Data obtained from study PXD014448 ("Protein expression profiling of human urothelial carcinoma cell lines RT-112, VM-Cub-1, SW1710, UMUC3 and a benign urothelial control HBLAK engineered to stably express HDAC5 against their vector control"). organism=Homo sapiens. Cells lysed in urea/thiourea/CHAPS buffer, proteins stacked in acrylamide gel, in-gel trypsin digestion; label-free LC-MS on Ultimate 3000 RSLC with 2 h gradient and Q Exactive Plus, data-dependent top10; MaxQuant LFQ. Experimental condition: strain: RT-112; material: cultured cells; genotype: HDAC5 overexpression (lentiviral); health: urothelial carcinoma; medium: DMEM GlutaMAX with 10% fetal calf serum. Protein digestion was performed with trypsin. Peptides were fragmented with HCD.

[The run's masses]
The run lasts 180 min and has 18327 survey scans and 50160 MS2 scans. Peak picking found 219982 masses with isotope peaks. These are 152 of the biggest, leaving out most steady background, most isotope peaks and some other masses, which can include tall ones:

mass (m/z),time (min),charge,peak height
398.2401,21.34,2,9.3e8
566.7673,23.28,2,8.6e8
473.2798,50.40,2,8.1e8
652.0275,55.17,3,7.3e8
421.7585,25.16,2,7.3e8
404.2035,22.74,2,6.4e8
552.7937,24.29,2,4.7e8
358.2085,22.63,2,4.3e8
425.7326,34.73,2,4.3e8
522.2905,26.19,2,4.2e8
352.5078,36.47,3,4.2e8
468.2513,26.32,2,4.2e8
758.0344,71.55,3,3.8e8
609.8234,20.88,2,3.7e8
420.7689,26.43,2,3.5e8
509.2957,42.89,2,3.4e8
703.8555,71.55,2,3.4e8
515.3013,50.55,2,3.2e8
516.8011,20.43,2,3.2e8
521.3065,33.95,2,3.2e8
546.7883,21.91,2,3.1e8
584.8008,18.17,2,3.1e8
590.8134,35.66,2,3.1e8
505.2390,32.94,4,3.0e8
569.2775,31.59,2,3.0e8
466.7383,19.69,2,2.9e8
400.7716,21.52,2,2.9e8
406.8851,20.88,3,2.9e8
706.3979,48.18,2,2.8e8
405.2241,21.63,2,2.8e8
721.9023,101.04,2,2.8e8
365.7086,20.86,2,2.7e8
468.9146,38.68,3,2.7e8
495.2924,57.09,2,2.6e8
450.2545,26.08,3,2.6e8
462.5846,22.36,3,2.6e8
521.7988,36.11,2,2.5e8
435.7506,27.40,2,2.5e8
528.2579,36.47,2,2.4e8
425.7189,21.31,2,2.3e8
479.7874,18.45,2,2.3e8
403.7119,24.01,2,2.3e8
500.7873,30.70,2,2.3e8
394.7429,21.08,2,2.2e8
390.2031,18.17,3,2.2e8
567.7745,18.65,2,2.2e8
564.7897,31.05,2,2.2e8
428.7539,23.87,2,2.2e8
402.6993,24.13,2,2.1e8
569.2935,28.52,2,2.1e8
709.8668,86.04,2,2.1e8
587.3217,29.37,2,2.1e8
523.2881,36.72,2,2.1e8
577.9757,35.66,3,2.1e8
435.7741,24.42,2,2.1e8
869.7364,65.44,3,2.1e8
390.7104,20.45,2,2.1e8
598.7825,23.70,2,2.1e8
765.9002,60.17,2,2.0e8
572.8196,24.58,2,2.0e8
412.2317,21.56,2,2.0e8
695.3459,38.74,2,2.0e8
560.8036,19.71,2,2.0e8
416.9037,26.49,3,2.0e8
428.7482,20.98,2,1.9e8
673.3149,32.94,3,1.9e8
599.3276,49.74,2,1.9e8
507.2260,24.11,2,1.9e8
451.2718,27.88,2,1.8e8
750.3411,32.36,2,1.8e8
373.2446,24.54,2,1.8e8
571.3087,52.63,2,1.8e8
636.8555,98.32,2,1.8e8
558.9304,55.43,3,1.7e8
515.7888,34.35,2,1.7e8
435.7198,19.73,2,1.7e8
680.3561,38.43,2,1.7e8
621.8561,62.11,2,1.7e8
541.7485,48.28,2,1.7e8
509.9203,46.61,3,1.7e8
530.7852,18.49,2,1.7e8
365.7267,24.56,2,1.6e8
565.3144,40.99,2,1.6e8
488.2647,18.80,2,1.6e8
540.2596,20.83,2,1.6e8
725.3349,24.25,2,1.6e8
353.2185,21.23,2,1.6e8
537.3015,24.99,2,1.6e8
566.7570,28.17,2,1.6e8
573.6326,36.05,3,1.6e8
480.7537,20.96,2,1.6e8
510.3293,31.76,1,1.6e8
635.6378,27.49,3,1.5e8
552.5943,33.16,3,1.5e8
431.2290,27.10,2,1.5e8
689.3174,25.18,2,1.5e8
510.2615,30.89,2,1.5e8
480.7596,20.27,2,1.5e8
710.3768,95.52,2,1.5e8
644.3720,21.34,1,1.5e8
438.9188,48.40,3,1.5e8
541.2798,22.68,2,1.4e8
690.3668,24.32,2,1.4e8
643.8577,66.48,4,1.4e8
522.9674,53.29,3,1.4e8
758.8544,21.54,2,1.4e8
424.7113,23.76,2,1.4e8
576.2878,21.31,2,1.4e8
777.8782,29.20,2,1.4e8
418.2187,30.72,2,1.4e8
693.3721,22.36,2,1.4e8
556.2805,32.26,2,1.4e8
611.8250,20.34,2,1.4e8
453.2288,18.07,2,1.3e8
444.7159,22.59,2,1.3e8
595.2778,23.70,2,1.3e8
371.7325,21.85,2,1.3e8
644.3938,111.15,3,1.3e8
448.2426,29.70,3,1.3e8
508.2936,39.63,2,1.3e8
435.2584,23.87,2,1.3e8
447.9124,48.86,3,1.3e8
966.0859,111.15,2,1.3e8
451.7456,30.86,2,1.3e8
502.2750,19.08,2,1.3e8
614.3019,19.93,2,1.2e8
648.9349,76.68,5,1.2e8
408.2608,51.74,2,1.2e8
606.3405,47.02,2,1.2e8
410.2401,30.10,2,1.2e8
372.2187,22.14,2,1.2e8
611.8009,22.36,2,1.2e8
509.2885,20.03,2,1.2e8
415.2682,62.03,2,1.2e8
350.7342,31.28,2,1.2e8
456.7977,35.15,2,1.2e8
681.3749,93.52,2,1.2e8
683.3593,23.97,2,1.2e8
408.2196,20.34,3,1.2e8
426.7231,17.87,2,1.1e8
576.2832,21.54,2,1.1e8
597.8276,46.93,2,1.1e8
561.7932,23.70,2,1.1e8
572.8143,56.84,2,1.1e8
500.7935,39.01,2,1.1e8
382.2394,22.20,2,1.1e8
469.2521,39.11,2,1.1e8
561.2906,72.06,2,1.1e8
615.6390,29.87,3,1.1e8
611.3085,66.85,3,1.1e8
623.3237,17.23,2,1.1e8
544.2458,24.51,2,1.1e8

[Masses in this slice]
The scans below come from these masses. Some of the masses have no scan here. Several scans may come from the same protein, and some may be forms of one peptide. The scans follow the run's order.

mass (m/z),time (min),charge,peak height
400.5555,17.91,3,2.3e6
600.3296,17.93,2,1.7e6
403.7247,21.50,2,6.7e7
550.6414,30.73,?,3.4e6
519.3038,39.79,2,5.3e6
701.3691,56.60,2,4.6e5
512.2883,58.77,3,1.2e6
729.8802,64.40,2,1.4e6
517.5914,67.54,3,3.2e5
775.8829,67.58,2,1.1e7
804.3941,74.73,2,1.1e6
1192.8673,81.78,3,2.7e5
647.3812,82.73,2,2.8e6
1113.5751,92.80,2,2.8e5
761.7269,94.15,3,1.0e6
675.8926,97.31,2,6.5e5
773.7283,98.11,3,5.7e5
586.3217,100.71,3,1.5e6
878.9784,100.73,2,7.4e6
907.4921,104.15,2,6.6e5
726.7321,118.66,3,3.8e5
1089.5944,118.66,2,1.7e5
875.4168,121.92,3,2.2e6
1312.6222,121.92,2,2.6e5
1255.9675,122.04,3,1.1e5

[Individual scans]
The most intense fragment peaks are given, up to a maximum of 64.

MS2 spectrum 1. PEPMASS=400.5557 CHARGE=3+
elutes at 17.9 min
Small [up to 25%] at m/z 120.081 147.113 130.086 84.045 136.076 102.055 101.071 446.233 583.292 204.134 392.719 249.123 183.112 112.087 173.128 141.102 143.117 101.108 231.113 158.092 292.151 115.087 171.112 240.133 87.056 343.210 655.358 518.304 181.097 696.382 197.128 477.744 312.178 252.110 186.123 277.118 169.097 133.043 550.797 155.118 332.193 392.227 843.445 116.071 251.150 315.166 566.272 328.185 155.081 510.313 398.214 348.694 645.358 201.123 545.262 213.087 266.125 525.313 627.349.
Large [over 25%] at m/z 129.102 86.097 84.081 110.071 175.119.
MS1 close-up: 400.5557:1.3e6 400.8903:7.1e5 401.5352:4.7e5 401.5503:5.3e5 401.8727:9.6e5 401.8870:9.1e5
Likeliest peptide: VKEFLHNQGK, 99%
Source protein: Aminopeptidase B (RNPEP, Q9H4A4)
Identified fragments: immonium E-H2O = 84.045; immonium K-NH3 = 84.081; immonium L/I = 86.097; immonium N = 87.056; immonium Q = 101.071; immonium K = 101.108; immonium E = 102.055; immonium H = 110.071; immonium F = 120.081; y(1)-H2O = 129.102; y(1)-NH3 = 130.086; y(1) = 147.113; y(2)-H2O = 186.123; y(2) = 204.134; y(5)++ = 292.151; y(3)-NH3 = 315.166; y(3) = 332.193; y(6)++ = 348.694; y(4) = 446.233; y(8)-H2O++ = 477.744; y(9)++ = 550.797; y(5)-NH3 = 566.272; y(5) = 583.292; y(6) = 696.382; y(7) = 843.445

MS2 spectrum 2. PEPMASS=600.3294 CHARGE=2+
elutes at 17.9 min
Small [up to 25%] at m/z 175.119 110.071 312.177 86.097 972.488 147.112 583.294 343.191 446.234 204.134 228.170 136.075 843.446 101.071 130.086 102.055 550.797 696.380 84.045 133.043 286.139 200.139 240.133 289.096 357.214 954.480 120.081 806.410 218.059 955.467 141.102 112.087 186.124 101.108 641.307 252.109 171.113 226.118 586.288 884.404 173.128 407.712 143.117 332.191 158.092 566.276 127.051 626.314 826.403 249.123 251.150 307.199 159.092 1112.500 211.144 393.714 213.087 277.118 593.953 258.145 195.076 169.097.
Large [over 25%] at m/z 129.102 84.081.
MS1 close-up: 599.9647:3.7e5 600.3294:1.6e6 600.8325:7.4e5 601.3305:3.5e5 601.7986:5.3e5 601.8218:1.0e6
The same neutral mass as scan 1, in a different charge state and at about the same time. Shared peaks include scan 1's y(1), y(2), y(3), y(4), y(5), y(6), y(7) and y(9)++.
Likeliest peptide: VKEFLHNQGK, 99%
Source protein: Aminopeptidase B (RNPEP, Q9H4A4)
Identified fragments: immonium E-H2O = 84.045; immonium K-NH3 = 84.081; immonium L/I = 86.097; immonium Q = 101.071; immonium K = 101.108; immonium E = 102.055; immonium H = 110.071; immonium F = 120.081; y(1)-H2O = 129.102; y(1)-NH3 = 130.086; y(1) = 147.112; y(2)-H2O = 186.124; y(2) = 204.134; b(2)-NH3 = 211.144; b(2) = 228.170; y(3) = 332.191; b(3) = 357.214; y(4) = 446.234; y(9)++ = 550.797; y(5) = 583.294; y(6) = 696.380; y(7) = 843.446; y(8)-H2O = 954.480; y(8)-NH3 = 955.467; y(8) = 972.488

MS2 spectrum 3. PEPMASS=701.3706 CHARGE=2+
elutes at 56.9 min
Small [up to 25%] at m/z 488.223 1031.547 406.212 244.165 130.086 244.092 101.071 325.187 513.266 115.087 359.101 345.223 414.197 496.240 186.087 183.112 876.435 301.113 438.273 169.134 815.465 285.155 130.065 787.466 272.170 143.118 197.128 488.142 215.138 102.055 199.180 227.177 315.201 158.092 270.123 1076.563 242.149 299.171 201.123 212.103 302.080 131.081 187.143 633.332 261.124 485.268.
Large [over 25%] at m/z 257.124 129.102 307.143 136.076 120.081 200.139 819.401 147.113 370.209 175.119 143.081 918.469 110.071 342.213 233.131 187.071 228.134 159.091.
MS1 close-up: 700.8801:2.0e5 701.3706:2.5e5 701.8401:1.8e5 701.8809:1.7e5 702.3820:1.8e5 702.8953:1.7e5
Likeliest peptide: IGNLQTDLSDGLR, 90%
Source protein: Filamin-B (FLNB, O75369)
Identified fragments: immonium Q = 101.071; a(2) = 143.118; y(1)-NH3 = 158.092; y(1) = 175.119; b(3) = 285.155; y(3) = 345.223; y(8) = 876.435

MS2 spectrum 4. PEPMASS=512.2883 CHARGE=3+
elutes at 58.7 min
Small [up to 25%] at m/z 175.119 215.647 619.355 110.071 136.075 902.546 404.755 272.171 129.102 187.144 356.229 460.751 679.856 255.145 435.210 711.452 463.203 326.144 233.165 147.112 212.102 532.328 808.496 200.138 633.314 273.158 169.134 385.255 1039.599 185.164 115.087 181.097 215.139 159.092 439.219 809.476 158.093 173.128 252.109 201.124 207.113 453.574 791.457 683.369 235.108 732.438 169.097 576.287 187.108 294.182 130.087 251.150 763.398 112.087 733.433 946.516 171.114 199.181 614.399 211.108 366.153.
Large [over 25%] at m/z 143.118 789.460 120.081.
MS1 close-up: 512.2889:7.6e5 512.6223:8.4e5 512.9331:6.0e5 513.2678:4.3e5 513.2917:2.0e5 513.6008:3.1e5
Likeliest peptide: (+57.02)-LPNNHIGISFIPR, 90%
Source protein: Filamin-B (FLNB, O75369)
Identified fragments: immonium H = 110.071; immonium R-NH3 = 112.087; immonium F = 120.081; a(1) = 143.118; y(1)-NH3 = 158.093; b(1) = 171.114; internal IS-CO = 173.128; y(1) = 175.119; internal IS = 201.124; internal SF-CO = 207.113; internal PN = 212.102; internal SF = 235.108; internal HI = 251.150; internal NH = 252.109; y(2)-NH3 = 255.145; y(2) = 272.171; internal PNN = 326.144; internal NNH = 366.153; y(3) = 385.255; internal PNNH = 463.203; y(4) = 532.328; internal PNNHI = 576.287; y(5) = 619.355; b(5) = 633.314; y(6) = 732.438; y(7) = 789.460; y(8) = 902.546; y(9) = 1039.599

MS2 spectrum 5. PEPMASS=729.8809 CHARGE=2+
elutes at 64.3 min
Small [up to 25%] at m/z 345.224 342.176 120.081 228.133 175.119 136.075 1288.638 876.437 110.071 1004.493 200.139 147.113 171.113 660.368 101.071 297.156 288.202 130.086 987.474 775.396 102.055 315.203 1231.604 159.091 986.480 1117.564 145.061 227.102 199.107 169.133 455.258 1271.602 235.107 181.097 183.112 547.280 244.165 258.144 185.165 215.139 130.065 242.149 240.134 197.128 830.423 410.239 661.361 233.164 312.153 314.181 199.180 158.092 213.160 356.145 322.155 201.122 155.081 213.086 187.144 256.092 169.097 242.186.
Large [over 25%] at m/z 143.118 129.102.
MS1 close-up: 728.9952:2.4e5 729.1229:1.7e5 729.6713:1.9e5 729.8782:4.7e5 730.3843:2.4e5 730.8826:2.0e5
Compared with scan 3, this peptide measures about 57.02 Da heavier. The peaks in common include that scan's y(1), y(3) and y(8). Moved by the same mass: that scan's b(3) to 342.176.
Likeliest peptide: (+57.02)-IGNLQTDLSDGLR, 85%
Source protein: Filamin-B (FLNB, O75369)
Identified fragments: immonium Q = 101.071; a(1) = 143.118; y(1)-NH3 = 158.092; b(1) = 171.113; y(1) = 175.119; internal LS-H2O = 183.112; a(2) = 200.139; internal LS = 201.122; b(2) = 228.133; internal LQ = 242.149; y(2) = 288.202; a(3) = 314.181; b(3) = 342.176; y(3) = 345.224; b(4) = 455.258; y(5) = 547.280; y(6) = 660.368; y(7) = 775.396; y(8) = 876.437; y(9)-H2O = 986.480; y(9)-NH3 = 987.474; y(9) = 1004.493; y(10) = 1117.564; y(11) = 1231.604; y(12)-NH3 = 1271.602; y(12) = 1288.638

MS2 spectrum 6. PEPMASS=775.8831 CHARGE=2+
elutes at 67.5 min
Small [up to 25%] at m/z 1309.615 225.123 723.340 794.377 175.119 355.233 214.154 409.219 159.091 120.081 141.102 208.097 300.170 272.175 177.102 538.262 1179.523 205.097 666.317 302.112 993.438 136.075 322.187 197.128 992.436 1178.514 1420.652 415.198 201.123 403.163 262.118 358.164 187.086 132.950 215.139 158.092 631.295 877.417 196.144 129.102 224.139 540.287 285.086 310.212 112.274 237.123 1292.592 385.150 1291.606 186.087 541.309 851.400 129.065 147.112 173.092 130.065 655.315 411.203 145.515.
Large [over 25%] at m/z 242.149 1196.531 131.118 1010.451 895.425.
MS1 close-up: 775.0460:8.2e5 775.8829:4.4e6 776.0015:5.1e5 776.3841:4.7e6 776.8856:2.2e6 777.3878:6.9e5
Likeliest peptide: LQIWDTAGQESFR, 99%
Source protein: Ras-related protein Rab-2A (RAB2A, P61019) (or a close relative)
Identified fragments: immonium F = 120.081; internal AG = 129.065; y(1)-NH3 = 158.092; immonium W = 159.091; internal TA = 173.092; y(1) = 175.119; internal GQ = 186.087; a(2) = 214.154; b(2)-H2O = 224.139; b(2)-NH3 = 225.123; b(2) = 242.149; internal IW-CO = 272.175; internal IW = 300.170; internal WD = 302.112; y(2) = 322.187; b(3) = 355.233; internal WDT-H2O = 385.150; internal WDT = 403.163; y(3) = 409.219; internal IWD = 415.198; y(4) = 538.262; b(4) = 541.309; y(11)++ = 655.315; y(5) = 666.317; y(6) = 723.340; y(7) = 794.377; y(8)-H2O = 877.417; y(8) = 895.425; y(9)-H2O = 992.436; y(9)-H2O isotope = 993.438; y(9) = 1010.451; y(10)-H2O = 1178.514; y(10)-H2O isotope = 1179.523; y(10) = 1196.531; y(11)-H2O = 1291.606; y(11)-NH3 = 1292.592; y(11) = 1309.615; y(12)-NH3 = 1420.652

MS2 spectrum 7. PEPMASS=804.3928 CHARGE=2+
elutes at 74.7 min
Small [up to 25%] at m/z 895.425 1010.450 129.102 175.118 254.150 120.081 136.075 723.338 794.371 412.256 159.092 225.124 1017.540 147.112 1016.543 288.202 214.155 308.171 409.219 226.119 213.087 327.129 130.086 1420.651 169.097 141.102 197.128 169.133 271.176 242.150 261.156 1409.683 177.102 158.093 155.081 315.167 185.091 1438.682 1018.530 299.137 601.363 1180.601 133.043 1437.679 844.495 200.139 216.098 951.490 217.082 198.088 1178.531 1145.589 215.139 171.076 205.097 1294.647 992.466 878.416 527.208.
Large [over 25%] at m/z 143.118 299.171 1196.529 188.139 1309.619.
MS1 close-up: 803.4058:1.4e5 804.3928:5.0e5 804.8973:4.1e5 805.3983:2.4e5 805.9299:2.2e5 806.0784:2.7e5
Compared with scan 6, the neutral mass is about 57.02 Da heavier. Recurring here: scan 6's y(1), y(3), y(6), y(7), y(8), y(9), y(10) and y(11). Moved by the same mass: that scan's b(2) to 299.171, b(3) to 412.256.
Likeliest peptide: (+57.02)-LQIWDTAGQESFR, 85%
Source protein: Ras-related protein Rab-2A (RAB2A, P61019) (or a close relative)
Identified fragments: immonium F = 120.081; a(1) = 143.118; y(1)-NH3 = 158.093; immonium W = 159.092; y(1) = 175.118; internal QI-CO = 214.155; internal DT = 217.082; internal QI = 242.150; a(2) = 271.176; b(2) = 299.171; y(3) = 409.219; b(3) = 412.256; y(6) = 723.338; y(7) = 794.371; y(8) = 895.425; y(9) = 1010.450; y(10) = 1196.529; y(11) = 1309.619; y(12)-NH3 = 1420.651; y(12) = 1437.679; y(12) isotope = 1438.682

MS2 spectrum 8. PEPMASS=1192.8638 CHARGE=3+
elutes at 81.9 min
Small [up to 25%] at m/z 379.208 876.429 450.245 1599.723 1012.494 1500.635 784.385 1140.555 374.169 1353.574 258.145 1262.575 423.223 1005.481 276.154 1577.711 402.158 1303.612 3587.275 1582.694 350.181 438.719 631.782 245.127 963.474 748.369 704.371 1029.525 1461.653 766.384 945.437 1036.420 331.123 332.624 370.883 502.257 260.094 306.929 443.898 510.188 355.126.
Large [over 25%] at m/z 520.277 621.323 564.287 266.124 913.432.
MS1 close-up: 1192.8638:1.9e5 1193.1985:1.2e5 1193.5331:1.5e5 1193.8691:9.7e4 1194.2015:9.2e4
Likeliest peptide: (+57.02)-AHIANPSGASTEC(+57.02)FVTDNADGTYQVEYTPFEK, 70%; alternatively AH(+57.02)IANPSGASTEC(+57.02)FVTDNADGTYQVEYTPFEK, 5%
The doubt is over which residue is modified.
Source protein: Filamin-B (FLNB, O75369), if the peptide is right
Identified fragments under the best match: internal PF = 245.127; y(2)-H2O = 258.145; b(2) = 266.124; y(2) = 276.154; internal TDN = 331.123; internal PFE = 374.169; b(3) = 379.208; internal TDNA = 402.158; y(3) = 423.223; b(9)++ = 438.719; b(4) = 450.245; y(4) = 520.277; b(5) = 564.287; y(5) = 621.323; b(7) = 748.369; y(6)-H2O = 766.384; y(6) = 784.385; b(9) = 876.429; y(7) = 913.432; y(8) = 1012.494; y(9) = 1140.555; y(10) = 1303.612; b(13) = 1353.574; b(14) = 1500.635; b(15)-NH3 = 1582.694; b(15) = 1599.723

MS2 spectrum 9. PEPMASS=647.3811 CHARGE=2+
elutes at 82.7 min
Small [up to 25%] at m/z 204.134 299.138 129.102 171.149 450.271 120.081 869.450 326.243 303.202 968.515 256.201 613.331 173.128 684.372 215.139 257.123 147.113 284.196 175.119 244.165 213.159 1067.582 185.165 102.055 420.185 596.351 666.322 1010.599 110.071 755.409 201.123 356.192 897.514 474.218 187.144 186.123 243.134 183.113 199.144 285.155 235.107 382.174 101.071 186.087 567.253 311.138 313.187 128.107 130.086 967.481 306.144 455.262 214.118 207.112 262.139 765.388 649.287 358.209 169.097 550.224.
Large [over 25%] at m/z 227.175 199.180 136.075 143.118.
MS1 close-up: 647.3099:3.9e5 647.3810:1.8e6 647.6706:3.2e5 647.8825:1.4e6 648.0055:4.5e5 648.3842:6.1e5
Likeliest peptide: ILVVNAAYFVGK, 99%
Source protein: Serpin B5 (SERPINB5, P36952)
Identified fragments: immonium F = 120.081; y(1)-H2O = 129.102; y(1)-NH3 = 130.086; immonium Y = 136.075; y(1) = 147.113; internal VV-CO = 171.149; internal LV-CO = 185.165; internal NA = 186.087; y(2)-H2O = 186.123; internal VV = 199.144; a(2) = 199.180; y(2) = 204.134; internal AY-CO = 207.112; internal LV = 213.159; internal VN = 214.118; b(2) = 227.175; internal AY = 235.107; internal NAA = 257.123; internal VNA = 285.155; y(3) = 303.202; internal AAY = 306.144; internal YF = 311.138; internal VVN = 313.187; b(3) = 326.243; internal VNAA = 356.192; internal AYF = 382.174; internal NAAY = 420.185; y(4) = 450.271; y(5) = 613.331; y(6) = 684.372; y(7) = 755.409; y(8) = 869.450; y(9) = 968.515; y(10) = 1067.582

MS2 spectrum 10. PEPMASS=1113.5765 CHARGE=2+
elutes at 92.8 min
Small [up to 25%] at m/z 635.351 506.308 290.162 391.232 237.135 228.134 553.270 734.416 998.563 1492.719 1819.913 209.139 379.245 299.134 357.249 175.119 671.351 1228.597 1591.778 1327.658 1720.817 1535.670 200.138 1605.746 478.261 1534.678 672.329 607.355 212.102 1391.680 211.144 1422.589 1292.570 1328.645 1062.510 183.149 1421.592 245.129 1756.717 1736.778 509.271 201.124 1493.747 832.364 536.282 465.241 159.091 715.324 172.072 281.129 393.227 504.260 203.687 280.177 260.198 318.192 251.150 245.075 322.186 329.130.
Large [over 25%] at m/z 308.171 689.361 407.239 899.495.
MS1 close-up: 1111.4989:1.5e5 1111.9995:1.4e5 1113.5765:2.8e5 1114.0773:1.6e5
Likeliest peptide: GLHVVEVTYDDVPIPNSPFK, 99%
Source protein: Filamin-B (FLNB, O75369)
Identified fragments: internal PI-CO = 183.149; internal VT = 201.124; internal HV-CO = 209.139; internal PI = 211.144; internal PN = 212.102; internal HV = 237.135; internal PF = 245.129; internal LH = 251.150; a(3) = 280.177; b(3)-H2O = 290.162; internal PNS = 299.134; b(3) = 308.171; a(4) = 379.245; y(3) = 391.232; b(4) = 407.239; internal HVVE = 465.241; y(4) = 478.261; b(5) = 506.308; internal PIPNS = 509.271; a(6) = 607.355; b(6) = 635.351; y(6)-H2O = 671.351; y(6)-NH3 = 672.329; y(6) = 689.361; b(7) = 734.416; y(8) = 899.495; y(9) = 998.563; b(11) = 1228.597; b(12) = 1327.658; y(12) = 1391.680; y(13) = 1492.719; y(14) = 1591.778; y(15) = 1720.817; y(16) = 1819.913

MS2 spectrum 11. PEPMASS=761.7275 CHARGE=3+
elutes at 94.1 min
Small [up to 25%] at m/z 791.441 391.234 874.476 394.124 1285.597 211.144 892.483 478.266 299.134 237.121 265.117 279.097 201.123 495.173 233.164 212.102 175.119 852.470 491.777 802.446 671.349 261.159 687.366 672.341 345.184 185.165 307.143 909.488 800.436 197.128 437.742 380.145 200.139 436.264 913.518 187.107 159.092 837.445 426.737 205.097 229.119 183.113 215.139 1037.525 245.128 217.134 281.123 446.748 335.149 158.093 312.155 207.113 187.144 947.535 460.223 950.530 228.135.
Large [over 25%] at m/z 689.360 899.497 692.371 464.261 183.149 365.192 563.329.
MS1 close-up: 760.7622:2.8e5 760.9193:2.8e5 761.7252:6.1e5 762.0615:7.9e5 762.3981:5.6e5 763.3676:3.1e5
Compared with scan 10, this peptide measures about 57.02 Da heavier. The peaks in common include scan 10's y(3), y(4), y(6) and y(8). Shifted by that mass: scan 10's b(3) to 365.192, b(4) to 464.261, b(5) to 563.329, b(6) to 692.371, b(7) to 791.441.
Likeliest peptide: (+57.02)-GLHVVEVTYDDVPIPNSPFK, 70%
Source protein: Filamin-B (FLNB, O75369), if the peptide is right
Identified fragments: internal VT-H2O = 183.113; internal PI-CO = 183.149; internal VP = 197.128; a(2) = 200.139; internal VT = 201.123; internal PI = 211.144; internal PN = 212.102; internal PF-CO = 217.134; b(2) = 228.135; internal VE = 229.119; internal TY-CO = 237.121; internal PF = 245.128; internal TY = 265.117; internal YD = 279.097; internal PNS-H2O = 281.123; internal PNS = 299.134; internal DVP = 312.155; y(6)++ = 345.184; b(3) = 365.192; internal TYD = 380.145; y(3) = 391.234; internal YDD = 394.124; a(4) = 436.264; b(8)-H2O++ = 437.742; b(8)++ = 446.748; b(4) = 464.261; y(4) = 478.266; internal TYDD = 495.173; b(5) = 563.329; y(6)-H2O = 671.349; y(6) = 689.360; b(6) = 692.371; b(7) = 791.441; y(7) = 802.446; b(8)-H2O = 874.476; b(8) = 892.483; y(8) = 899.497; b(11) = 1285.597

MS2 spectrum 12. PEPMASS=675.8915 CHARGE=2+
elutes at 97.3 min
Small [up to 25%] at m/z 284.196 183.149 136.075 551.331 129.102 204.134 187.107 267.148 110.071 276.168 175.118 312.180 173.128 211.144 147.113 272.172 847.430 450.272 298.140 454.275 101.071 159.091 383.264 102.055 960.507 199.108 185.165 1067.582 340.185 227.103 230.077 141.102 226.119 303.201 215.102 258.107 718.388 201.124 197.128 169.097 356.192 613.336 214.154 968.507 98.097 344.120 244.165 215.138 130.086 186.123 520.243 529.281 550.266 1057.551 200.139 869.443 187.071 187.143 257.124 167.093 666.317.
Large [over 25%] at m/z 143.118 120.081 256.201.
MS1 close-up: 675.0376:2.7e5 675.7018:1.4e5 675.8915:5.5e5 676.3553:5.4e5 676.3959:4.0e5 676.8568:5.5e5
Compared with scan 9, this peptide measures about 57.02 Da heavier. Recurring here: that scan's y(1), y(2), y(3), y(4), y(5), y(8), y(9) and y(10). Shifted by that mass: that scan's b(2) to 284.196, b(3) to 383.264.
Likeliest peptide: (+57.02)-ILVVNAAYFVGK, 70%
Source protein: Serpin B5 (SERPINB5, P36952), if the peptide is right
Identified fragments: immonium F = 120.081; y(1)-H2O = 129.102; y(1)-NH3 = 130.086; immonium Y = 136.075; a(1) = 143.118; y(1) = 147.113; y(2)-H2O = 186.123; y(2)-NH3 = 187.107; y(2) = 204.134; a(2) = 256.201; internal NAA = 257.124; b(2) = 284.196; y(3) = 303.201; internal VNAA = 356.192; b(3) = 383.264; y(4) = 450.272; y(5) = 613.336; y(8) = 869.443; y(9) = 968.507; y(10) = 1067.582

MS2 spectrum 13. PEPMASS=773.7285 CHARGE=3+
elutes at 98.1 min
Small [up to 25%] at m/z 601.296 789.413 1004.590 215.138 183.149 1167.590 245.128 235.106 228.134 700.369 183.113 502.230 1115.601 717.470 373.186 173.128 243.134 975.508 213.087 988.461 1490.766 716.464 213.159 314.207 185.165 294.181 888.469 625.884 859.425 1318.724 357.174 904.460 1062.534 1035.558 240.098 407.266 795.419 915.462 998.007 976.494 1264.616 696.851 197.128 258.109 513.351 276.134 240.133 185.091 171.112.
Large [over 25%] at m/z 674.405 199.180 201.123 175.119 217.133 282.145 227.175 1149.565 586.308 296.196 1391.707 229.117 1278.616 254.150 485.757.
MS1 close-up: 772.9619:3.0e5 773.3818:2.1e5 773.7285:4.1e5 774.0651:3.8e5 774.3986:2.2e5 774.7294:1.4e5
Likeliest peptide: LDPFQEVVLESSSVDELREK, 99%
Source protein: Ubiquitin carboxyl-terminal hydrolase 47 (USP47, Q96K76)
Identified fragments: a(2) = 201.123; b(2) = 229.117; internal QEV = 357.174; internal PFQ = 373.186; internal PFQE = 502.230; b(5) = 601.296; y(6) = 789.413; y(14)++ = 795.419; y(7) = 888.469; y(16)-NH3++ = 915.462; y(8) = 975.508; y(9) = 1062.534; y(10) = 1149.565; y(11) = 1278.616; y(12) = 1391.707; y(13) = 1490.766

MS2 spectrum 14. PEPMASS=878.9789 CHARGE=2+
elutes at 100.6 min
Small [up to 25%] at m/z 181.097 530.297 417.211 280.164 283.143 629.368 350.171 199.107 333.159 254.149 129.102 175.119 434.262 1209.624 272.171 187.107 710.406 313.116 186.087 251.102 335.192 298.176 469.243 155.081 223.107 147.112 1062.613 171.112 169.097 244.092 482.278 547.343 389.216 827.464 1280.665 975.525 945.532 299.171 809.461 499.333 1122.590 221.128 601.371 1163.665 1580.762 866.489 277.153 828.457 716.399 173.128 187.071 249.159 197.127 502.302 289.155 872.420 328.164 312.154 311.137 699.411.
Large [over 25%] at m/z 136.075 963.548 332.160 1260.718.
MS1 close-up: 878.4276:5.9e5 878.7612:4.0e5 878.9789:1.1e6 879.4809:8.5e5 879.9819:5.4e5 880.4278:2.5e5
Likeliest peptide: VSYFPTVPGVYIVSTK, 99%
Source protein: Filamin-B (FLNB, O75369)
Identified fragments: y(1)-H2O = 129.102; immonium Y = 136.075; y(1) = 147.112; internal PG = 155.081; b(2)-H2O = 169.097; internal PT-CO = 171.112; internal PT-H2O = 181.097; b(2) = 187.107; internal VP = 197.127; internal PT = 199.107; internal SY-CO = 223.107; internal YI-CO = 249.159; internal SY = 251.102; internal VPG = 254.149; internal YI = 277.153; internal PTV-H2O = 280.164; internal YF-CO = 283.143; internal PTV = 298.176; internal YF = 311.137; b(3)-H2O = 332.160; y(3) = 335.192; b(3) = 350.171; internal PGVY = 417.211; y(4) = 434.262; y(9)++ = 482.278; internal PGVYI = 530.297; y(5) = 547.343; internal PGVYIV = 629.368; y(6) = 710.406; y(8) = 866.489; y(9)-H2O = 945.532; y(9) = 963.548; y(10) = 1062.613; y(11) = 1163.665; y(12) = 1260.718

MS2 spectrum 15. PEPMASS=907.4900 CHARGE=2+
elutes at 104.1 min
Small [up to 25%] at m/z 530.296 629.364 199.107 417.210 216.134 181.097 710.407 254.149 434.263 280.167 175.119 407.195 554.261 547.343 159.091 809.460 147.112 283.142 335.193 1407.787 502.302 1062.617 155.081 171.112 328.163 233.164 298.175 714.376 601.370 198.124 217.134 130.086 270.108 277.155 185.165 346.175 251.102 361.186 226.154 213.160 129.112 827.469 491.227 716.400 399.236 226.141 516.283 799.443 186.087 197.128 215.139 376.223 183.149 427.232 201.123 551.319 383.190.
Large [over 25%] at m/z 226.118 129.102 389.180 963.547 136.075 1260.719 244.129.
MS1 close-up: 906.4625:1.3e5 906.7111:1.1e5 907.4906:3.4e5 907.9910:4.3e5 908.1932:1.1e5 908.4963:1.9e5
Compared with scan 14, the neutral mass is about 57.02 Da heavier. The peaks in common include scan 14's y(1), y(3), y(4), y(5), y(6), y(9), y(10) and y(12). Shifted by that mass: scan 14's b(2) to 244.129, b(3) to 407.195.
Likeliest peptide: (+57.02)-VSYFPTVPGVYIVSTK, 75%
Source protein: Filamin-B (FLNB, O75369), if the peptide is right
Identified fragments: a(1) = 129.102; y(1)-NH3 = 130.086; immonium Y = 136.075; y(1) = 147.112; internal PG = 155.081; internal PT-CO = 171.112; internal PT-H2O = 181.097; internal IV-CO = 185.165; internal VP = 197.128; internal PT = 199.107; internal TV = 201.123; internal IV = 213.160; a(2) = 216.134; b(2)-H2O = 226.118; b(2) = 244.129; internal SY = 251.102; internal VPG = 254.149; internal YI = 277.155; internal PTV-H2O = 280.167; internal PTV = 298.175; internal FPT-H2O = 328.163; y(3) = 335.193; internal FPT = 346.175; internal VYI = 376.223; b(3)-H2O = 389.180; b(3) = 407.195; internal PGVY = 417.210; y(4) = 434.263; internal PGVYI = 530.296; y(5) = 547.343; internal PTVPGV = 551.319; b(4) = 554.261; internal PGVYIV = 629.364; y(6) = 710.407; y(9) = 963.547; y(10) = 1062.617; y(12) = 1260.719; y(13) = 1407.787

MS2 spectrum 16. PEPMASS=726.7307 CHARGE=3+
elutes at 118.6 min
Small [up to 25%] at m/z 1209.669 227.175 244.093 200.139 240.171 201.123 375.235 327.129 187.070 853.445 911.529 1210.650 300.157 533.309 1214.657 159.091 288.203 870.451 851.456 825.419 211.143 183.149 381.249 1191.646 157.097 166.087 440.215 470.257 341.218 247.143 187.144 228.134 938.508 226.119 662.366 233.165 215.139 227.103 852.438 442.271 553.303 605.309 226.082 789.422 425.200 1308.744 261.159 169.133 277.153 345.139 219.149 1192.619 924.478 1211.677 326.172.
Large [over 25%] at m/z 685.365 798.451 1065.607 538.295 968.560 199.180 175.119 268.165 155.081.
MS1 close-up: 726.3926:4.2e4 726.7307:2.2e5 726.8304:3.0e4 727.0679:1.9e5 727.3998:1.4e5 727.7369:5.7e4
Likeliest peptide: LLNETLGEVGSPGLLFYSLR, 99%
Source protein: Importin-4 (IPO4, Q8TEX9)
Identified fragments: internal PG = 155.081; internal VG = 157.097; y(1) = 175.119; internal GE = 187.070; internal TL-CO = 187.144; a(2) = 199.180; internal LN-CO = 200.139; internal SL = 201.123; internal TL = 215.139; internal NE-H2O = 226.082; b(2) = 227.175; internal LN = 228.134; internal LF-CO = 233.165; internal NE = 244.093; internal LF = 261.159; internal PGL = 268.165; y(2) = 288.203; internal LGE = 300.157; internal NET-H2O = 327.129; b(3) = 341.218; internal NET = 345.139; y(3) = 375.235; internal PGLL = 381.249; b(4) = 470.257; y(9)++ = 533.309; y(4) = 538.295; b(5)-H2O = 553.303; y(5) = 685.365; y(6) = 798.451; b(8)-H2O = 852.438; b(8)-NH3 = 853.445; b(8) = 870.451; y(7) = 911.529; y(8) = 968.560; y(9) = 1065.607; y(11)-H2O = 1191.646; b(12)-H2O = 1192.619; y(11) = 1209.669; b(12) = 1210.650; y(12) = 1308.744

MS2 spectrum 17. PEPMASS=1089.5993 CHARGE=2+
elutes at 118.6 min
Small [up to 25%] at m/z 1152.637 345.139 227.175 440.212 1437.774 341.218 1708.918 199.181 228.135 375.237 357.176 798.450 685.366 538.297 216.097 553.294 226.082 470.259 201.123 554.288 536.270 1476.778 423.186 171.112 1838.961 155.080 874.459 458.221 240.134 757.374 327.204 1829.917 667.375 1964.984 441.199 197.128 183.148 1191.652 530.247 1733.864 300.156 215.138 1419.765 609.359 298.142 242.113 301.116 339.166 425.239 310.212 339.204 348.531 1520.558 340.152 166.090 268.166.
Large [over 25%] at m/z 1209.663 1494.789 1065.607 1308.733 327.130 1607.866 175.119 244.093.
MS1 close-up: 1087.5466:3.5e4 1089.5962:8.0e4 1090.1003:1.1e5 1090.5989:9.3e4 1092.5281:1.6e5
The same neutral mass as scan 16, in a different charge state and at about the same time. The peaks in common include scan 16's y(1), y(3), y(4), y(5), y(6), y(9), y(11) and y(12).
Likeliest peptide: LLNETLGEVGSPGLLFYSLR, 99%
Source protein: Importin-4 (IPO4, Q8TEX9)
Identified fragments: internal PG = 155.080; internal LG = 171.112; y(1) = 175.119; internal TL-H2O = 197.128; a(2) = 199.181; internal SL = 201.123; internal TL = 215.138; internal NE-CO = 216.097; internal NE-H2O = 226.082; b(2) = 227.175; internal LN = 228.135; internal GSP = 242.113; internal NE = 244.093; internal PGL = 268.166; internal LGE = 300.156; internal NET-H2O = 327.130; internal LNE-H2O = 339.166; b(3) = 341.218; internal NET = 345.139; internal LNE = 357.176; y(3) = 375.237; internal LNET = 458.221; b(4) = 470.259; y(4) = 538.297; b(5)-H2O = 553.294; b(5)-NH3 = 554.288; y(5) = 685.366; y(6) = 798.450; y(9) = 1065.607; y(10) = 1152.637; y(11)-H2O = 1191.652; y(11) = 1209.663; y(12) = 1308.733; y(13)-H2O = 1419.765; y(13) = 1437.774; b(15)-NH3 = 1476.778; y(14) = 1494.789; y(15) = 1607.866; y(16) = 1708.918

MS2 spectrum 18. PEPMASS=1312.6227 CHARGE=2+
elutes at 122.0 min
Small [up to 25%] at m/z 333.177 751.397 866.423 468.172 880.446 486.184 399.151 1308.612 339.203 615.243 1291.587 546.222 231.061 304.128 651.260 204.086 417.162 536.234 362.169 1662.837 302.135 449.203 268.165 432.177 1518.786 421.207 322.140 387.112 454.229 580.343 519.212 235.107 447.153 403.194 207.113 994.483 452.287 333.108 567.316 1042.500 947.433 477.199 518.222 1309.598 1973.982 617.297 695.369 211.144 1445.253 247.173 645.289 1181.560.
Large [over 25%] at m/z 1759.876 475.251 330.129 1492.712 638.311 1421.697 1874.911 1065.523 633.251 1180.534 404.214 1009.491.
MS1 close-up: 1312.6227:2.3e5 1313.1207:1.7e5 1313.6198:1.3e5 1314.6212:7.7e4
Likeliest peptide: DDVSSFVDPGLALQDAQDLYAAGEK, 99%
Source protein: Annexin A8 (ANXA8, P13928)
Identified fragments: internal SF-CO = 207.113; b(2) = 231.061; internal SF = 235.107; internal PGL = 268.165; a(3) = 302.135; internal SSF-H2O = 304.128; internal SSF = 322.140; b(3) = 330.129; y(3) = 333.177; internal PGLA = 339.203; internal FVD = 362.169; b(4)-H2O = 399.151; y(4) = 404.214; b(4) = 417.162; internal VSSF = 421.207; internal SFVD = 449.203; internal PGLAL = 452.287; y(5) = 475.251; b(5)-H2O = 486.184; internal PGLALQ = 580.343; b(6)-H2O = 633.251; y(6) = 638.311; b(6) = 651.260; y(7) = 751.397; y(8) = 866.423; y(17)++ = 880.446; y(9) = 994.483; y(10) = 1065.523; y(11) = 1180.534; y(12)-NH3 = 1291.587; y(12) = 1308.612; y(13) = 1421.697; y(14) = 1492.712; y(16) = 1662.837; y(17) = 1759.876; y(18) = 1874.911; y(19) = 1973.982

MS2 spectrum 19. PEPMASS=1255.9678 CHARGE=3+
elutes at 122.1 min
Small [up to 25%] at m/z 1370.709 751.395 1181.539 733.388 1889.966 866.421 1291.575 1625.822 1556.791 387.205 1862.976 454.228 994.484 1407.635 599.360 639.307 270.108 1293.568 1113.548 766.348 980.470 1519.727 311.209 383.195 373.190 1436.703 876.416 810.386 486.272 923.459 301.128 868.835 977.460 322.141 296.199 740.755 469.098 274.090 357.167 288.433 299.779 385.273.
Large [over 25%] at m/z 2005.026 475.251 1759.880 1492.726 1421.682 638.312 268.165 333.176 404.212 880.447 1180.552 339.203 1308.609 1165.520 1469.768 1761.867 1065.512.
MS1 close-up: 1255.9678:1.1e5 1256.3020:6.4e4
Likeliest peptide: ILVC(+57.02)LLQGSRDDVSSFVDPGLALQDAQDLYAAGEK at M+2, 98%
Source protein: Annexin A8 (ANXA8, P13928)
Identified fragments: internal PGL = 268.165; internal DPG = 270.108; internal SSF = 322.141; y(3) = 333.176; internal PGLA = 339.203; internal LVC(+57.02) = 373.190; internal C(+57.02)LL = 387.205; y(4) = 404.212; y(5) = 475.251; b(4) = 486.272; b(5) = 599.360; y(6) = 638.312; y(7)-H2O = 733.388; y(7) = 751.395; y(8) = 866.421; y(17)++ = 880.447; y(9)-NH3 = 977.460; y(9) = 994.484; y(10) = 1065.512; y(11) = 1180.552; y(12)-NH3 = 1291.575; y(12) = 1308.609; b(12) = 1370.709; y(13) = 1421.682; b(13) = 1469.768; y(14) = 1492.726; b(14) = 1556.791; b(15)-H2O = 1625.822; y(17) = 1759.880; b(17) = 1889.966; b(18) = 2005.026

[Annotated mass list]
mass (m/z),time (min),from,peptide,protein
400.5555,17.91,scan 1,VKEFLHNQGK,RNPEP
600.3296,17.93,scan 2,VKEFLHNQGK,RNPEP
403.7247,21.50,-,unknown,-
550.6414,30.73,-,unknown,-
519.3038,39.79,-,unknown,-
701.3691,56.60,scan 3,IGNLQTDLSDGLR,FLNB
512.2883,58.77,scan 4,(+57.02)-LPNNHIGISFIPR,FLNB
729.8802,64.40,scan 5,(+57.02)-IGNLQTDLSDGLR,FLNB
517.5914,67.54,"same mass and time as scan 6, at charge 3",LQIWDTAGQESFR,RAB2A (or a close relative)
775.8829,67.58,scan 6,LQIWDTAGQESFR,RAB2A (or a close relative)
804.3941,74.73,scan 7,(+57.02)-LQIWDTAGQESFR,RAB2A (or a close relative)
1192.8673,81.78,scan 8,(+57.02)-AHIANPSGASTEC(+57.02)FVTDNADGTYQVEYTPFEK (uncertain),"FLNB, if the peptide is right"
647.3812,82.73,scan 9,ILVVNAAYFVGK,SERPINB5
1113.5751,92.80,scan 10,GLHVVEVTYDDVPIPNSPFK,FLNB
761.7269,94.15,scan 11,(+57.02)-GLHVVEVTYDDVPIPNSPFK (uncertain),"FLNB, if the peptide is right"
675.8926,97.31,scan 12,(+57.02)-ILVVNAAYFVGK (uncertain),"SERPINB5, if the peptide is right"
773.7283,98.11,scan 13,LDPFQEVVLESSSVDELREK,USP47
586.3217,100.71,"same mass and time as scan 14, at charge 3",VSYFPTVPGVYIVSTK,FLNB
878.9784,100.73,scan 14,VSYFPTVPGVYIVSTK,FLNB
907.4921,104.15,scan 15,(+57.02)-VSYFPTVPGVYIVSTK (uncertain),"FLNB, if the peptide is right"
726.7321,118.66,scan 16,LLNETLGEVGSPGLLFYSLR,IPO4
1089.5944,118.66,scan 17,LLNETLGEVGSPGLLFYSLR,IPO4
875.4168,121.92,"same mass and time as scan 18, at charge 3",DDVSSFVDPGLALQDAQDLYAAGEK,ANXA8
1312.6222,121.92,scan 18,DDVSSFVDPGLALQDAQDLYAAGEK,ANXA8
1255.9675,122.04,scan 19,ILVC(+57.02)LLQGSRDDVSSFVDPGLALQDAQDLYAAGEK at M+2,ANXA8

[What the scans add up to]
- Scans 3, 4, 5, 10 and 14: 4 peptides of Filamin-B (FLNB, O75369). These scans cover residues 37-49, 1300-1319, 1957-1969 and 2059-2074 of its 2602 residues. Scans 8, 11 and 15 may belong here too.
- Scans 18 and 19: 2 peptides of Annexin A8 (ANXA8, P13928). These scans cover residues 158-192 of its 327 residues.